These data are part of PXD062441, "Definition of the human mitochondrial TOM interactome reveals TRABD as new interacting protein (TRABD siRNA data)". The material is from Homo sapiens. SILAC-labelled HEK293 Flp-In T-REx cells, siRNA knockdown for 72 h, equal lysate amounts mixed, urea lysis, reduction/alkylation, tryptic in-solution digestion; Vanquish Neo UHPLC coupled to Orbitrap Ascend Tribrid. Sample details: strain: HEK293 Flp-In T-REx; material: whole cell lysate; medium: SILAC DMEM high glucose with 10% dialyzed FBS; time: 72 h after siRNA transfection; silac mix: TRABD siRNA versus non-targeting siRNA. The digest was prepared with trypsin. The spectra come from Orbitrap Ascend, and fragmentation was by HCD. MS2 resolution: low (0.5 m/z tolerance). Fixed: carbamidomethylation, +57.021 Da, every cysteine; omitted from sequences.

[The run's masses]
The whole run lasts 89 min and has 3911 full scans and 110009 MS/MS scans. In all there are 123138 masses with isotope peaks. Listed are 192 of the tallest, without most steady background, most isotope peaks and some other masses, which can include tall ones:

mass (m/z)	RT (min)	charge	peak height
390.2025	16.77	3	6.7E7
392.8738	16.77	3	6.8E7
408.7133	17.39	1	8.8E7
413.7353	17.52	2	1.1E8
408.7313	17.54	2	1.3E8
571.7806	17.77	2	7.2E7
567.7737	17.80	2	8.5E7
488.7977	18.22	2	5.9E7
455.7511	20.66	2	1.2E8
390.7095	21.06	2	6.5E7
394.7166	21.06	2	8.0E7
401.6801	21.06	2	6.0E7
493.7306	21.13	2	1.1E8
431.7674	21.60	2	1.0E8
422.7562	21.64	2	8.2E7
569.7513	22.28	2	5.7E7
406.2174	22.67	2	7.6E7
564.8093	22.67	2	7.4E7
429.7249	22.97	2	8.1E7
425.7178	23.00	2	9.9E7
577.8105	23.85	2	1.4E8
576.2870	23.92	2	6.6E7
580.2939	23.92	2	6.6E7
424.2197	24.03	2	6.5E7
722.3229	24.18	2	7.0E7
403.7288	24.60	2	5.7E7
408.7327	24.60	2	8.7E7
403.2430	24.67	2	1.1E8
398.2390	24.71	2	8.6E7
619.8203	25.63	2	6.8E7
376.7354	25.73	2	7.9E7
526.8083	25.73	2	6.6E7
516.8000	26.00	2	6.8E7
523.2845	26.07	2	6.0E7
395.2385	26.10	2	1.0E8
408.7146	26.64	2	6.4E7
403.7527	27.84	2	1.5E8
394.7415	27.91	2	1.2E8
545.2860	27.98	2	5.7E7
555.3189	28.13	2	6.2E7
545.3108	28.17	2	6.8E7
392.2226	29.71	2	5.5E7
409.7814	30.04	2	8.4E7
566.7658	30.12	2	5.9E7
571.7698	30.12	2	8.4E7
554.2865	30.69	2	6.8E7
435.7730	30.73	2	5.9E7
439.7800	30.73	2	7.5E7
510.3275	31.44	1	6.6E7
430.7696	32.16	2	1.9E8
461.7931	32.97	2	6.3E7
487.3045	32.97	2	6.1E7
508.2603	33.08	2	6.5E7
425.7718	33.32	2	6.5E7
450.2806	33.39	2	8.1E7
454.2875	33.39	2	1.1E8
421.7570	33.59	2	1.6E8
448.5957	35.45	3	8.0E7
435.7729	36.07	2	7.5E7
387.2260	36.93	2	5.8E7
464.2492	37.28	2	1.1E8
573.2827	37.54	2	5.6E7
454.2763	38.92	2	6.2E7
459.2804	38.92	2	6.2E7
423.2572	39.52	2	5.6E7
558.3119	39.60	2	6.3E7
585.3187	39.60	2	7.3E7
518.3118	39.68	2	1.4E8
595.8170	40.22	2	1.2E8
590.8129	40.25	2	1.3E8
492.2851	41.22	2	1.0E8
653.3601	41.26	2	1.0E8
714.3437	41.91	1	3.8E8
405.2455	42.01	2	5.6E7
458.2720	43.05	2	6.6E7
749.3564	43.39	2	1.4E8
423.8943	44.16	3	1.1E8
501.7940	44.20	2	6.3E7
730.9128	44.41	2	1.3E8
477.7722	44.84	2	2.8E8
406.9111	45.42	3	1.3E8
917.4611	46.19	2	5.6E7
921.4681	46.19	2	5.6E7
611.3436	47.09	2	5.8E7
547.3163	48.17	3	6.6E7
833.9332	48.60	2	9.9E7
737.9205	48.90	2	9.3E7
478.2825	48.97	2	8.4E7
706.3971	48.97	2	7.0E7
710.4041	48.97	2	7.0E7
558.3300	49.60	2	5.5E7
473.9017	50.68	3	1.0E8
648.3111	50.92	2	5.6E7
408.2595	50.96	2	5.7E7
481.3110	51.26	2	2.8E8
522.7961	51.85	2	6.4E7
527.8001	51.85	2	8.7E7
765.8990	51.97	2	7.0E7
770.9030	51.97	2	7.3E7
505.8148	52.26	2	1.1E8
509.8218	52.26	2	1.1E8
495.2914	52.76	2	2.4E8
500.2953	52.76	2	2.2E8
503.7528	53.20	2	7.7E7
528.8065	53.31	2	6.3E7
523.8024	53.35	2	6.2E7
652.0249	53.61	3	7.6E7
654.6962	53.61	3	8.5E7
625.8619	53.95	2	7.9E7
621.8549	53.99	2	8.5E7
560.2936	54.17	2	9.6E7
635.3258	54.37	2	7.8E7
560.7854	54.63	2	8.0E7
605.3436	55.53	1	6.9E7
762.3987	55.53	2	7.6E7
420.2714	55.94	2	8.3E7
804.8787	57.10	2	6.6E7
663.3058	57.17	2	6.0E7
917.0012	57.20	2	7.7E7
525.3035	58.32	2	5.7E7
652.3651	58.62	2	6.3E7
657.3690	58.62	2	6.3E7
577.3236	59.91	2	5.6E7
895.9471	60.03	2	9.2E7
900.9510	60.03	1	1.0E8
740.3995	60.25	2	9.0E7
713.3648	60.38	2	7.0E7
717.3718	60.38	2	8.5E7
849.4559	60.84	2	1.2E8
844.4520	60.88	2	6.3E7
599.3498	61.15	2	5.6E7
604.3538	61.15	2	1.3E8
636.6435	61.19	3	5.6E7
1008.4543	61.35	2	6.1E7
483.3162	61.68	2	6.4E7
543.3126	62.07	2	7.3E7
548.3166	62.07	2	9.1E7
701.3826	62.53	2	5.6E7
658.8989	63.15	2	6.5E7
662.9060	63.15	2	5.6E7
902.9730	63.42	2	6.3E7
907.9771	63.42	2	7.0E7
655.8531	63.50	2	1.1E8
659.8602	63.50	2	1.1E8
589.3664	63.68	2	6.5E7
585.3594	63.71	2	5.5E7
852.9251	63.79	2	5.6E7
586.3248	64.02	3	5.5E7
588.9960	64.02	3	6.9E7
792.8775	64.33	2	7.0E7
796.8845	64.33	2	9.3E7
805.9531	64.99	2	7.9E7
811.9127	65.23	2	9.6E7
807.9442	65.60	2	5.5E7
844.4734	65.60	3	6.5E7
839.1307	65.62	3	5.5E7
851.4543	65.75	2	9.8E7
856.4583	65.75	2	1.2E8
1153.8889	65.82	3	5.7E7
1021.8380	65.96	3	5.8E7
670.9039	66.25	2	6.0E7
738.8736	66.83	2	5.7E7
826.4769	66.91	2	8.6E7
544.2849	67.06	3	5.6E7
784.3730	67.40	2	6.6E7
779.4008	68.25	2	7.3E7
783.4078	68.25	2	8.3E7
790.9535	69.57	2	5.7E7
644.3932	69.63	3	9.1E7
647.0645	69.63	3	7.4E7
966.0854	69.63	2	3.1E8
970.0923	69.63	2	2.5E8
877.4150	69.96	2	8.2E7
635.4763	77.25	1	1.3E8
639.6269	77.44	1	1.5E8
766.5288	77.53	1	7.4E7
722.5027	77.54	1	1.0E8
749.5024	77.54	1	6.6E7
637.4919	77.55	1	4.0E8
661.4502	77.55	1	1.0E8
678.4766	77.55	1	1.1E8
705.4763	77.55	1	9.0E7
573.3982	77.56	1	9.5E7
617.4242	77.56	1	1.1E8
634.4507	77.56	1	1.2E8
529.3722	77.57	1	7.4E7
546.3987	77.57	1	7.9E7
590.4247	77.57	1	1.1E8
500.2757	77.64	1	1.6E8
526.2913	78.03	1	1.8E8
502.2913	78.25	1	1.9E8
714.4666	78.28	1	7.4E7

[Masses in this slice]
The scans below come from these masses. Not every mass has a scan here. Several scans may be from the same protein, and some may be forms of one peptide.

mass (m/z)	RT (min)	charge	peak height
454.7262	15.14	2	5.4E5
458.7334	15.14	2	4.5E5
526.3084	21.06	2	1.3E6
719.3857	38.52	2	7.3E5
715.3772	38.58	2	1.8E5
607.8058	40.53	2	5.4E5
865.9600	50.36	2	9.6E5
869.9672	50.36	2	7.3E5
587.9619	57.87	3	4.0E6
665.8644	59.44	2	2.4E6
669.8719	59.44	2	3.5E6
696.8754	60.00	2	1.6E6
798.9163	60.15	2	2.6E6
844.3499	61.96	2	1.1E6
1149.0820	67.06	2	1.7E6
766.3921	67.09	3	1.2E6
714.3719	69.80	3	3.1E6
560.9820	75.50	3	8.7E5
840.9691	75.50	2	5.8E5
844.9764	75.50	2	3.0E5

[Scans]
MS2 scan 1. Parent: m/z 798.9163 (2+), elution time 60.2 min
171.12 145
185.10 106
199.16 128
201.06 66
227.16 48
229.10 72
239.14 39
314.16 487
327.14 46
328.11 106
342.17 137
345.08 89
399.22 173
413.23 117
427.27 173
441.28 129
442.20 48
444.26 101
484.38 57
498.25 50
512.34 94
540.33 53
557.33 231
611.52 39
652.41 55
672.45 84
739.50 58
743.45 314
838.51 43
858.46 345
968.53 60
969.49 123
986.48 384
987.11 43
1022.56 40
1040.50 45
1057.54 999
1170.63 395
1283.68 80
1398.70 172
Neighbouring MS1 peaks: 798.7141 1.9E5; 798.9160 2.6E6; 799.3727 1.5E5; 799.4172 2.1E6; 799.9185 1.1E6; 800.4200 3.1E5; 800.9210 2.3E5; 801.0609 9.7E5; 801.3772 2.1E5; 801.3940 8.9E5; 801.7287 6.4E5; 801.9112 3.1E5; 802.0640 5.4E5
Interpreted peaks: 185.10 is y1 +R[Label:13C(6)15N(4)], 345.08 is y2 +C, 444.26 is y3 +V, 557.33 is y4 +I, 672.45 is y5 +D, 743.45 is y6 +A, 858.46 is y7 +D, 986.48 is y8 +Q, 1057.54 is y9 +A, 1170.63 is y10 +L, 1283.68 is y11 +L, 1398.70 is y12 +D, 199.16 is b2 +VV, 314.16 is b3 +D, 427.27 is b4 +L, 611.52 is b6 +LA, 739.50 is b7 +Q, 327.14 is y2-H2O, 328.11 is y2-NH3, 968.53 is y8-H2O, 969.49 is y8-NH3, 1022.56 is b10-H2O, 171.12 is a2, 399.22 is a4, 512.34 is a5
Possible identities:
#1 VVDLLAQDADIVCR[Label:13C(6)15N(4)], 0.99
From: Adenylosuccinate synthetase isozyme 2 (ADSS2, P30520)

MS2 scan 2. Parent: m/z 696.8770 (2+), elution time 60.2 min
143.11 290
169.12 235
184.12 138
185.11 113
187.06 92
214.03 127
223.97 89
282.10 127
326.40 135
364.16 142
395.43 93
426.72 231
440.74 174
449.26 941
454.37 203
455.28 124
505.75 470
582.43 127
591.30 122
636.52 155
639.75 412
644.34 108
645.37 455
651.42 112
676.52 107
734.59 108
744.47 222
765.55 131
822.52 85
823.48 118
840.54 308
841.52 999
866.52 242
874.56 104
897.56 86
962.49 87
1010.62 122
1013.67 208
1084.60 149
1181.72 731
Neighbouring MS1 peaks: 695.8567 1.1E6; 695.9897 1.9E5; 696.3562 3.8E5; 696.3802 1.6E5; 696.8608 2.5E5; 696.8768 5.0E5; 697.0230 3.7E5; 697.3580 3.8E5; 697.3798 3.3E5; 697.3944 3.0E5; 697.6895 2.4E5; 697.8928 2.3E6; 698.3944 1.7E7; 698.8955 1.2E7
Interpreted peaks: 282.10 is y2 +PR[Label:13C(6)15N(4)], 395.43 is y3 +L, 636.52 is y5 +LQ, 765.55 is y6 +E, 866.52 is y7 +T, 1013.67 is y8 +F, 1084.60 is y9 +A, 1181.72 is y10 +P, 591.30 is y10++, 639.75 is y11++ +P, 582.43 is y10-H2O++, 184.12 is a2
Possible identities:
#1 NPPAFTELQLPR[Label:13C(6)15N(4)], 0.99
From: 2',5'-phosphodiesterase 12 (PDE12, Q6L8Q7)

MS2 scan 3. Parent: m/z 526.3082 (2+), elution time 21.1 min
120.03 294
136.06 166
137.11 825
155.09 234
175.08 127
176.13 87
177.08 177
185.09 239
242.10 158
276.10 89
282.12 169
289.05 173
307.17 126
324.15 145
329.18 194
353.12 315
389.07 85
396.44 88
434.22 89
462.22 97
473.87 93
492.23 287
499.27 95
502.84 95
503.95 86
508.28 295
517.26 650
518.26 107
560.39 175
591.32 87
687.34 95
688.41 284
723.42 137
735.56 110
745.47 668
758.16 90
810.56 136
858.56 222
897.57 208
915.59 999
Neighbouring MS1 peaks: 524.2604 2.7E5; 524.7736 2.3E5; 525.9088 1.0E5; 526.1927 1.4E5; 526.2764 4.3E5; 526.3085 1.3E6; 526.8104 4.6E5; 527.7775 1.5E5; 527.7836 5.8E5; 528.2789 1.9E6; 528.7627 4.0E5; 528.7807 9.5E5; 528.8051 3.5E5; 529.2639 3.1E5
Interpreted peaks: 155.09 is y1 +K[Label:13C(6)15N(2)], 242.10 is y2 +S, 329.18 is y3 +S, 492.23 is y4 +Y, 591.32 is y5 +V, 688.41 is y6 +P, 745.47 is y7 +G, 858.56 is y8 +I, 915.59 is y9 +G, 307.17 is b3 +K[Label:13C(6)15N(2)]GI, 560.39 is b6 +GPV, 723.42 is b7 +Y, 810.56 is b8 +S, 897.57 is b9 +S, 137.11 is y1-H2O, 177.08 is b2-NH3, 517.26 is precursor-H2O++, 136.06 is immonium Y
Possible identities:
#1 K[Label:13C(6)15N(2)]GIGPVYSSK[Label:13C(6)15N(2)], 0.99
From: Adenylosuccinate synthetase isozyme 2 (ADSS2, P30520)

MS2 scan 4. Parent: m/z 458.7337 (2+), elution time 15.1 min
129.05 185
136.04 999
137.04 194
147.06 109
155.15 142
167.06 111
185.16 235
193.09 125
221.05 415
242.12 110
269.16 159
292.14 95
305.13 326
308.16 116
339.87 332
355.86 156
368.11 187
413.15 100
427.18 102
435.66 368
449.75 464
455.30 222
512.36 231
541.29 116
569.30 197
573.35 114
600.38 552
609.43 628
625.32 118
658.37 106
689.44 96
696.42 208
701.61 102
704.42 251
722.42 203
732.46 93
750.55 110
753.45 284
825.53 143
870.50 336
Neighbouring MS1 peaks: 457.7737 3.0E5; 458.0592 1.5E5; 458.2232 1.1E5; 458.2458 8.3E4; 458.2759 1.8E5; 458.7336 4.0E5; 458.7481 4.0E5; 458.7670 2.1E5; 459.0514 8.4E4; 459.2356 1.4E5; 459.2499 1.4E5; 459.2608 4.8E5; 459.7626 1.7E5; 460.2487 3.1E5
Interpreted peaks: 155.15 is y1 +K[Label:13C(6)15N(2)], 242.12 is y2 +S, 455.30 is y4 +NV, 512.36 is y5 +G, 609.43 is y6 +P, 305.13 is y6++, 696.42 is y7 +S, 753.45 is y8 +G, 221.05 is b2 +YG, 308.16 is b3 +S, 339.87 is y7-H2O++, 658.37 is b7-NH3, 193.09 is a2, 449.75 is precursor-H2O++
Possible identities:
#1 YGSPGNVSK[Label:13C(6)15N(2)], 0.99
From: Importin-7 (IPO7, O95373)

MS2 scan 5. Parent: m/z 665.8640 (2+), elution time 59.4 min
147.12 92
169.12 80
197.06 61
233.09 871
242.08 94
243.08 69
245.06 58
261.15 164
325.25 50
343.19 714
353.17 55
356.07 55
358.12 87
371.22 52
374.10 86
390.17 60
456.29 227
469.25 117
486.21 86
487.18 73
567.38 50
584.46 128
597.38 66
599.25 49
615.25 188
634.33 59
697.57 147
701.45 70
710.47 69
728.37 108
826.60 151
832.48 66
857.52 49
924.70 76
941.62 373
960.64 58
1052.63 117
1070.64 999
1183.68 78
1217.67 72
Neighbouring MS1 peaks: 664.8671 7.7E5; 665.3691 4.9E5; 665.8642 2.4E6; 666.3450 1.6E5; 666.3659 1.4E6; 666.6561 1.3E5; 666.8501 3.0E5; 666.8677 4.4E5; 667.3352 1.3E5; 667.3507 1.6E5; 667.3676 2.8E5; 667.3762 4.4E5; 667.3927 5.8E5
Interpreted peaks: 147.12 is y1 +K, 343.19 is y3 +PV, 456.29 is y4 +I, 584.46 is y5 +Q, 697.57 is y6 +L, 826.60 is y7 +E, 941.62 is y8 +D, 1070.64 is y9 +E, 1183.68 is y10 +I, 261.15 is b2 +FI, 390.17 is b3 +E, 634.33 is b5 +DE, 325.25 is y3-H2O, 567.38 is y5-NH3, 924.70 is y8-NH3, 1052.63 is y9-H2O, 857.52 is b7-H2O, 233.09 is a2, 960.64 is a8
Possible identities:
#1 FIEDELQIPVK, 0.99
From: Adenylosuccinate synthetase isozyme 2 (ADSS2, P30520)

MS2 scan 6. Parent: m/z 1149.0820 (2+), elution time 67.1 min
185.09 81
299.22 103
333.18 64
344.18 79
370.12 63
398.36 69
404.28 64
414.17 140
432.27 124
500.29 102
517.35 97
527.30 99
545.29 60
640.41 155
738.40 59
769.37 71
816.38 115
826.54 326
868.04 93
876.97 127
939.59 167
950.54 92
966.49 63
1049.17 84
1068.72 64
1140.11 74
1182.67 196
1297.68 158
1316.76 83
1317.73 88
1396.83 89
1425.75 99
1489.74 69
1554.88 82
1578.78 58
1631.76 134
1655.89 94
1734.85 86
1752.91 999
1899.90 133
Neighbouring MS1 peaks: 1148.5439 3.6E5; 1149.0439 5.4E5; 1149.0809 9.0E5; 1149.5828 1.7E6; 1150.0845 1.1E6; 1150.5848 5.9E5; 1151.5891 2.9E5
Interpreted peaks: 185.09 is y1 +R[Label:13C(6)15N(4)], 414.17 is y3 +QT, 640.41 is y5 +LL, 769.37 is y6 +E, 826.54 is y7 +G, 939.59 is y8 +I, 1068.72 is y9 +E, 1182.67 is y10 +N, 1297.68 is y11 +D, 1425.75 is y12 +Q, 1554.88 is y13 +E, 1655.89 is y14 +T, 1752.91 is y15 +P, 876.97 is y15++, 1899.90 is y16 +F, 950.54 is y16++, 398.36 is b5, 545.29 is b6 +F, 1734.85 is y15-H2O, 868.04 is y15-H2O++, 299.22 is a4, 517.35 is a6, 527.30 is y4 or b6-H2O, 1140.11 is precursor-H2O++
Possible identities:
#1 VGIGAFPTEQDNEIGELLQTR[Label:13C(6)15N(4)], 0.99
From: Adenylosuccinate synthetase isozyme 2 (ADSS2, P30520)

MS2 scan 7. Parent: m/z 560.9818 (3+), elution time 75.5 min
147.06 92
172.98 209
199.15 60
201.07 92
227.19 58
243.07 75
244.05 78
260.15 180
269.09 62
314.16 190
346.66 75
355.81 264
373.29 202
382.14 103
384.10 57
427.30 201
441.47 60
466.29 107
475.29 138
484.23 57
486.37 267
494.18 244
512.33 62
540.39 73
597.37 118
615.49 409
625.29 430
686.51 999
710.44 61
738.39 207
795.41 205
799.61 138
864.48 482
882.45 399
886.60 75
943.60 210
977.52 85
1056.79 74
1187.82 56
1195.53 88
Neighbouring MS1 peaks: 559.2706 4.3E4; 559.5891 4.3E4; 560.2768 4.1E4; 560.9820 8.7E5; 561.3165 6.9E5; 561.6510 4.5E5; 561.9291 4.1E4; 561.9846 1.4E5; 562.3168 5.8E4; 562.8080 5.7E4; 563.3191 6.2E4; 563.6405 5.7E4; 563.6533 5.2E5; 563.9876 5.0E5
Interpreted peaks: 147.06 is y1 +K, 260.15 is y2 +L, 373.29 is y3 +L, 486.37 is y4 +I, 615.49 is y5 +E, 686.51 is y6 +A, 799.61 is y7 +L, 886.60 is y8 +S, 943.60 is y9 +G, 1056.79 is y10 +I, 1187.82 is y11 +M, 172.98 is b2 +DG, 244.05 is b3 +A, 494.18 is b5 +LH, 625.29 is b6 +M, 738.39 is b7 +I, 795.41 is b8 +G, 882.45 is b9 +S, 1195.53 is b12 +LAE, 597.37 is y5-H2O, 864.48 is b9-H2O, 977.52 is b10-H2O, 466.29 is a5
Possible identities:
#1 DGALHMIGSLAEILLK, 0.99
From: Importin-7 (IPO7, O95373)

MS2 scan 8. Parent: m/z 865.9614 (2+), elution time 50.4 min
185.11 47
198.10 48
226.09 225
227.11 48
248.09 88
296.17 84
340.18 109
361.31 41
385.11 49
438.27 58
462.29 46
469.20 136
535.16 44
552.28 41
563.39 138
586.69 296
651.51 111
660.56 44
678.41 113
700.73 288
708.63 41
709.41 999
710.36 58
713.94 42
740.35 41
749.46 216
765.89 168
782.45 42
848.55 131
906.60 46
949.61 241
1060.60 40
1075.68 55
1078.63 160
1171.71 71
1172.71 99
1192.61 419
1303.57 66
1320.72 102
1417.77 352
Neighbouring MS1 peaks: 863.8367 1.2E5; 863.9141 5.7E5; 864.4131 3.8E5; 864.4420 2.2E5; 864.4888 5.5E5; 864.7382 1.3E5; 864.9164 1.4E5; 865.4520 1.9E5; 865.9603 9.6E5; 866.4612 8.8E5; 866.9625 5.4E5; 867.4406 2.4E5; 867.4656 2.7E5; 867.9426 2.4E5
Interpreted peaks: 248.09 is y2 +TK, 361.31 is y3 +L, 462.29 is y4 +T, 563.39 is y5 +T, 678.41 is y6 +D, 749.46 is y7 +A, 848.55 is y8 +V, 949.61 is y9 +T, 1078.63 is y10 +E, 1192.61 is y11 +N, 1320.72 is y12 +Q, 1417.77 is y13 +P, 709.41 is y13++, 765.89 is y14++ +L, 782.45 is b7, 1060.60 is y10-H2O, 1303.57 is y12-NH3, 296.17 is b3-H2O
Possible identities:
#1 LSLPQNETVADTTLTK, 0.99
From: Echinoderm microtubule-associated protein-like 4 (EML4, Q9HC35)

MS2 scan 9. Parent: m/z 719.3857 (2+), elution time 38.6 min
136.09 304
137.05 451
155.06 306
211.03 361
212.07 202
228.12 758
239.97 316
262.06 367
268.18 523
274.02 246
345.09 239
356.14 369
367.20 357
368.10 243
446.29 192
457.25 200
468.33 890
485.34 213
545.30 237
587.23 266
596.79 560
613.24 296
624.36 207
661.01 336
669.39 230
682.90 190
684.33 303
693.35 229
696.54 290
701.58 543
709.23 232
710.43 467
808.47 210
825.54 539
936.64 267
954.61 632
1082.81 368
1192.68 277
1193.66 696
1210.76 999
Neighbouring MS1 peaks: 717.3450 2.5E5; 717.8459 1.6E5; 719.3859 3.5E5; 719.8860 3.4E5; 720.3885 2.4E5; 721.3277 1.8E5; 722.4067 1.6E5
Interpreted peaks: 155.06 is y1 +K[Label:13C(6)15N(2)], 268.18 is y2 +L, 367.20 is y3 +V, 468.33 is y4 +T, 825.54 is y7 +DEI, 954.61 is y8 +E, 1210.76 is y10 +QQ, 228.12 is b2 +VQ, 356.14 is b3 +Q, 613.24 is b5 +QE, 137.05 is y1-H2O, 693.35 is y6-NH3, 808.47 is y7-NH3, 1192.68 is y10-H2O, 211.03 is b2-NH3
Possible identities:
#1 VQQQEDEITVLK[Label:13C(6)15N(2)], 0.99
From: Echinoderm microtubule-associated protein-like 4 (EML4, Q9HC35)

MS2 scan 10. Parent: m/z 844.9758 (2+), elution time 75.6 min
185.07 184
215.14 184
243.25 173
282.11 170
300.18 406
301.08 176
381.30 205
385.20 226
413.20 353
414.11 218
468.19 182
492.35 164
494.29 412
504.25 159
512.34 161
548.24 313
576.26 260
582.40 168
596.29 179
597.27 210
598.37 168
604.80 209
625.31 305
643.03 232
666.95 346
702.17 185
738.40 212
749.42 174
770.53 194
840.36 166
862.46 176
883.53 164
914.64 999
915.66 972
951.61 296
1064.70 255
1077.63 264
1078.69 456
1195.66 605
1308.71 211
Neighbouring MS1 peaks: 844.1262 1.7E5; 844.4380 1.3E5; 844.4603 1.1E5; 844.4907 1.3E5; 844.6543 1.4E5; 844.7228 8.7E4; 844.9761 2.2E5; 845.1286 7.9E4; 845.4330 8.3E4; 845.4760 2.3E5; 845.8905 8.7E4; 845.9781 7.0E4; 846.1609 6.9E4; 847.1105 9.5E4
Compared with scan 7, the neutral mass is about 8.01 Da heavier. Recurring here: scan 7's b5, b6 and b7. Shifted by that mass: that scan's y3 to 381.30, y9 to 951.61, y10 to 1064.70, y11 to 1195.66.
Interpreted peaks: 381.30 is y3 +LLK[Label:13C(6)15N(2)], 951.61 is y9, 1064.70 is y10 +I, 1195.66 is y11 +M, 666.95 is y12++ +H, 494.29 is b5, 625.31 is b6 +M, 738.40 is b7 +I, 1308.71 is b13, 597.27 is a6
Possible identities:
#1 DGALHMIGSLAEILLK[Label:13C(6)15N(2)], 0.70
#2 other, 0.30
From: Importin-7 (IPO7, O95373), if the peptide is right

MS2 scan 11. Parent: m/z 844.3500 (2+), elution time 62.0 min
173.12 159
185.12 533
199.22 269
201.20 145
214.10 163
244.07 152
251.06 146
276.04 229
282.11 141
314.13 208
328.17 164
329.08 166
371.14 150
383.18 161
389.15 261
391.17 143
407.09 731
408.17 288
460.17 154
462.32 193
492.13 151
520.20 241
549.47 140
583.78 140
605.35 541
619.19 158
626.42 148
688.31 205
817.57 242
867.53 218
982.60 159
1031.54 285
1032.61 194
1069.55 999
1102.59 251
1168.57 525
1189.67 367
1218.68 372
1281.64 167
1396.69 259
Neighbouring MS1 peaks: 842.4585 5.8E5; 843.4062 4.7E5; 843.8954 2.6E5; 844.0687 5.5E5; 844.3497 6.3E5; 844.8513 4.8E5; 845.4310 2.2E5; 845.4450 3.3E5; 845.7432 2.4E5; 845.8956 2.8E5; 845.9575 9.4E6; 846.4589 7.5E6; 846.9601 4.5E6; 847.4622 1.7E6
Interpreted peaks: 185.12 is y1 +R[Label:13C(6)15N(4)], 314.13 is y2 +E, 605.35 is y5 +GFS, 867.53 is y7 +FD, 982.60 is y8 +D, 1069.55 is y9 +S, 1168.57 is y10 +V, 1281.64 is y11 +L, 1396.69 is y12 +D, 407.09 is b3 +MCD, 520.20 is b4 +L, 619.19 is b5 +V, 383.18 is y3-H2O, 389.15 is b3-H2O, 688.31 is b6-H2O, 492.13 is y8++ or a4
Possible identities:
#1 MCDLVSDFDGFSER[Label:13C(6)15N(4)], 0.99
From: Adenylosuccinate synthetase isozyme 2 (ADSS2, P30520)

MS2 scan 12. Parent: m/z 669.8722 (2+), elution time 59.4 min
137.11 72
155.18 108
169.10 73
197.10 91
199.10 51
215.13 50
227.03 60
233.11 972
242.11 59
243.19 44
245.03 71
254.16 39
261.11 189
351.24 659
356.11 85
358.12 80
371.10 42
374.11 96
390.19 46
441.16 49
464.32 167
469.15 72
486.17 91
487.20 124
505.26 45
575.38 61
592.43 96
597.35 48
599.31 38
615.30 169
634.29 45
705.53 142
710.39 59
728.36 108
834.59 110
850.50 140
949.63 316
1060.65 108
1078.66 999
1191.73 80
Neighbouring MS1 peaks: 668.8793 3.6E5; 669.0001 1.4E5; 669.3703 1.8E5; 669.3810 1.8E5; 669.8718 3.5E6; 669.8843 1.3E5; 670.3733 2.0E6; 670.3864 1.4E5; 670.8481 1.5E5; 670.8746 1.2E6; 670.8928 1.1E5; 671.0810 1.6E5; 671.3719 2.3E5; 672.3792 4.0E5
Against scan 5, this peptide measures about 8.02 Da heavier. Shared peaks include scan 5's b2, b3 and b5. Moved by the same mass: scan 5's y1 to 155.18, y3 to 351.24, y4 to 464.32, y5 to 592.43, y6 to 705.53.
Interpreted peaks: 155.18 is y1 +K[Label:13C(6)15N(2)], 254.16 is y2 +V, 351.24 is y3 +P, 464.32 is y4 +I, 592.43 is y5 +Q, 705.53 is y6 +L, 834.59 is y7 +E, 949.63 is y8 +D, 1078.66 is y9 +E, 1191.73 is y10 +I, 261.11 is b2 +FI, 390.19 is b3 +E, 505.26 is b4 +D, 634.29 is b5 +E, 137.11 is y1-H2O, 575.38 is y5-NH3, 1060.65 is y9-H2O, 487.20 is b4-H2O, 233.11 is a2
Possible identities:
#1 FIEDELQIPVK[Label:13C(6)15N(2)], 0.99
From: Adenylosuccinate synthetase isozyme 2 (ADSS2, P30520)

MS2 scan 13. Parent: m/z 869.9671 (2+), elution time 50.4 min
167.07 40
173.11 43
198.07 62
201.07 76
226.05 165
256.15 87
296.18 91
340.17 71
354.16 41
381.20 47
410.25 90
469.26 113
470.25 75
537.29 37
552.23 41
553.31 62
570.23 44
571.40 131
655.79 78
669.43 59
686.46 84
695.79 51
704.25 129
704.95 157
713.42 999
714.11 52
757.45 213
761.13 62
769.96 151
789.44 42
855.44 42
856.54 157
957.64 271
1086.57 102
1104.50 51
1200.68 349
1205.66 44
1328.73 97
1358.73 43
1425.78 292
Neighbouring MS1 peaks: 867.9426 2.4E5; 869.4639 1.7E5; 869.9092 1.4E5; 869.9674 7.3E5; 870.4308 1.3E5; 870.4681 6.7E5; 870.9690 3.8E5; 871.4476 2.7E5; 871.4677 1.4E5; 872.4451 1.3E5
Compared with scan 8, this peptide measures about 8.01 Da heavier. Shifted by that mass: scan 8's y2 to 256.15, y5 to 571.40, y6 to 686.46, y7 to 757.45, y8 to 856.54.
Interpreted peaks: 256.15 is y2 +TK[Label:13C(6)15N(2)], 571.40 is y5 +TTL, 686.46 is y6 +D, 757.45 is y7 +A, 856.54 is y8 +V, 957.64 is y9 +T, 1086.57 is y10 +E, 1200.68 is y11 +N, 1328.73 is y12 +Q, 1425.78 is y13 +P, 713.42 is y13++, 769.96 is y14++ +L, 201.07 is b2 +LS, 553.31 is y5-H2O, 669.43 is y6-NH3, 655.79 is y12-H2O++, 761.13 is y14-H2O++, 296.18 is b3-H2O, 173.11 is a2, 855.44 is a8
Possible identities:
#1 LSLPQNETVADTTLTK[Label:13C(6)15N(2)], 0.99
From: Echinoderm microtubule-associated protein-like 4 (EML4, Q9HC35)

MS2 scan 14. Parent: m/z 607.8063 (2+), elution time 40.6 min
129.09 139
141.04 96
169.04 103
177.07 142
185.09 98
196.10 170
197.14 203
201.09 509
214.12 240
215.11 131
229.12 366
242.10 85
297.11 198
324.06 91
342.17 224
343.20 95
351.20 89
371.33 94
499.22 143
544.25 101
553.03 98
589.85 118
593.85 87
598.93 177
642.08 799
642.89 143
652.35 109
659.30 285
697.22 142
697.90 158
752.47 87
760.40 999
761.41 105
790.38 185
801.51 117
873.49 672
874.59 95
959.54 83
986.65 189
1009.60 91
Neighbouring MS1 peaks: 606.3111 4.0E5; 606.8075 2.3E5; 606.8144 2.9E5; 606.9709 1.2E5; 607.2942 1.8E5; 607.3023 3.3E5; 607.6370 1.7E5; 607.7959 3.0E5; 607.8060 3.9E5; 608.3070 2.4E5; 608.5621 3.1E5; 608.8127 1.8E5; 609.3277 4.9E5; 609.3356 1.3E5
Interpreted peaks: 185.09 is y1 +R[Label:13C(6)15N(4)], 499.22 is y4 +AQD, 659.30 is y5 +C, 760.40 is y6 +T, 873.49 is y7 +L, 986.65 is y8 +L, 229.12 is b2 +DL, 342.17 is b3 +L, 324.06 is b3-H2O, 201.09 is a2, 598.93 is precursor-H2O++, 761.41 is y6 isotope, 874.59 is y7 isotope
Possible identities:
#1 DLLLTCAQDR[Label:13C(6)15N(4)], 0.99
From: Echinoderm microtubule-associated protein-like 4 (EML4, Q9HC35)

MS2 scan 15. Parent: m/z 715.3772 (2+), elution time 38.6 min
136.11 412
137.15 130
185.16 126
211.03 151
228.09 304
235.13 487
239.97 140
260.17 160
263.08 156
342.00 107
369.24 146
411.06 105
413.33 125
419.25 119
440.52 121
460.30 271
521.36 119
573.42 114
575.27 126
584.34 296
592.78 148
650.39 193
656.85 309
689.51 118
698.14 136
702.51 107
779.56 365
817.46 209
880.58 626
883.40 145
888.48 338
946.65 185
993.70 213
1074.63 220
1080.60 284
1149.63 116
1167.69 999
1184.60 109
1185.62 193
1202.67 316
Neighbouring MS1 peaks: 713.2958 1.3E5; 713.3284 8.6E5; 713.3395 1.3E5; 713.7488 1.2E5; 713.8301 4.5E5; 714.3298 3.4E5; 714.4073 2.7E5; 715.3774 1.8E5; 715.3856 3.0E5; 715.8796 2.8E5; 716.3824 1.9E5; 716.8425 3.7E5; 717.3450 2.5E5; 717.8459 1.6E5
Compared with scan 9, the neutral mass is about 8.02 Da lighter. Shared peaks include scan 9's b2. Moved by the same mass: scan 9's y2 to 260.17, y4 to 460.30, y7 to 817.46, y10 to 1202.67.
Interpreted peaks: 260.17 is y2 +LK, 460.30 is y4 +TV, 573.42 is y5 +I, 702.51 is y6 +E, 817.46 is y7 +D, 1074.63 is y9 +QE, 1202.67 is y10 +Q, 228.09 is b2 +VQ, 1184.60 is y10-H2O, 1185.62 is y10-NH3, 592.78 is y10-H2O++, 656.85 is y11-H2O++, 211.03 is b2-NH3
Possible identities:
#1 VQQQEDEITVLK, 0.99
From: Echinoderm microtubule-associated protein-like 4 (EML4, Q9HC35)

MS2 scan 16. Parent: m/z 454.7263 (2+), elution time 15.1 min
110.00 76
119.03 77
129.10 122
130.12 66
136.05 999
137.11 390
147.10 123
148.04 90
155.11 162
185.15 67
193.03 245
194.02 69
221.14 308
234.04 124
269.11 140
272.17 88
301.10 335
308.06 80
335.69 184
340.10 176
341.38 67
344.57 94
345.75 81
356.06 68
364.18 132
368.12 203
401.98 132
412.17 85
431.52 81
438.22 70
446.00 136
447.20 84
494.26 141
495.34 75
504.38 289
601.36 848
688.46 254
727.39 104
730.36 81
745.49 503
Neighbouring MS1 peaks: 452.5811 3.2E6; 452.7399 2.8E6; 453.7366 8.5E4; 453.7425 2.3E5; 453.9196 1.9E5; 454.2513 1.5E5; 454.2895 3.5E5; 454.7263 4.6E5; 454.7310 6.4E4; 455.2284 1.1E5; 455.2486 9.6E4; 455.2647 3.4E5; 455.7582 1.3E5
Against scan 4, the neutral mass is about 8.01 Da lighter. Recurring here: that scan's b2 and b3. Moved by the same mass, divided by the ion's charge: that scan's y1 to 147.10, y2 to 234.04, y5 to 504.38, y6 to 601.36, y6++ to 301.10.
Interpreted peaks: 147.10 is y1 +K, 234.04 is y2 +S, 504.38 is y5 +GNV, 601.36 is y6 +P, 301.10 is y6++, 688.46 is y7 +S, 745.49 is y8 +G, 221.14 is b2 +YG, 308.06 is b3 +S, 129.10 is y1-H2O, 727.39 is y8-H2O, 193.03 is a2, 446.00 is precursor-H2O++
Possible identities:
#1 YGSPGNVSK, 0.99
From: Importin-7 (IPO7, O95373)

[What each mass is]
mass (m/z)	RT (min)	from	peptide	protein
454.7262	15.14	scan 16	YGSPGNVSK	IPO7
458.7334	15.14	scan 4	YGSPGNVSK[Label:13C(6)15N(2)]	IPO7
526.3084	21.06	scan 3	K[Label:13C(6)15N(2)]GIGPVYSSK[Label:13C(6)15N(2)]	ADSS2
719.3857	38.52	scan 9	VQQQEDEITVLK[Label:13C(6)15N(2)]	EML4
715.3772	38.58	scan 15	VQQQEDEITVLK	EML4
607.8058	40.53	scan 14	DLLLTCAQDR[Label:13C(6)15N(4)]	EML4
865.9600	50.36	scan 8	LSLPQNETVADTTLTK	EML4
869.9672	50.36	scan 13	LSLPQNETVADTTLTK[Label:13C(6)15N(2)]	EML4
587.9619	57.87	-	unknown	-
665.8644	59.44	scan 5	FIEDELQIPVK	ADSS2
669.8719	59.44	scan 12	FIEDELQIPVK[Label:13C(6)15N(2)]	ADSS2
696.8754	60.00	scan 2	NPPAFTELQLPR[Label:13C(6)15N(4)]	PDE12
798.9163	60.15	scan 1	VVDLLAQDADIVCR[Label:13C(6)15N(4)]	ADSS2
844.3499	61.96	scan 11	MCDLVSDFDGFSER[Label:13C(6)15N(4)]	ADSS2
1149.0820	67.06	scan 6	VGIGAFPTEQDNEIGELLQTR[Label:13C(6)15N(4)]	ADSS2
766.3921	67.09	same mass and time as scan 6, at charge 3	VGIGAFPTEQDNEIGELLQTR[Label:13C(6)15N(4)]	ADSS2
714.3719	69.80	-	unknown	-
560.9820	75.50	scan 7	DGALHMIGSLAEILLK	IPO7
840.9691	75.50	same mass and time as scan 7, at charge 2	DGALHMIGSLAEILLK	IPO7
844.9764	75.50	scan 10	DGALHMIGSLAEILLK[Label:13C(6)15N(2)] (uncertain)	IPO7, if the peptide is right

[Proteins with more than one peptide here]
- Scans 1, 3, 5, 6, 11 and 12: 5 peptides of Adenylosuccinate synthetase isozyme 2 (ADSS2, P30520). These scans cover residues 46-59, 164-173, 181-194, 304-324 and 431-441 of its 456 residues.
- Scans 4, 7 and 16: 2 peptides of Importin-7 (IPO7, O95373). These scans cover residues 275-283 and 430-445 of its 1038 residues. Scan 10 may belong here too.
- Scans 8, 9, 13, 14 and 15: 3 peptides of Echinoderm microtubule-associated protein-like 4 (EML4, Q9HC35). These scans cover residues 31-42, 605-614 and 868-883 of its 981 residues.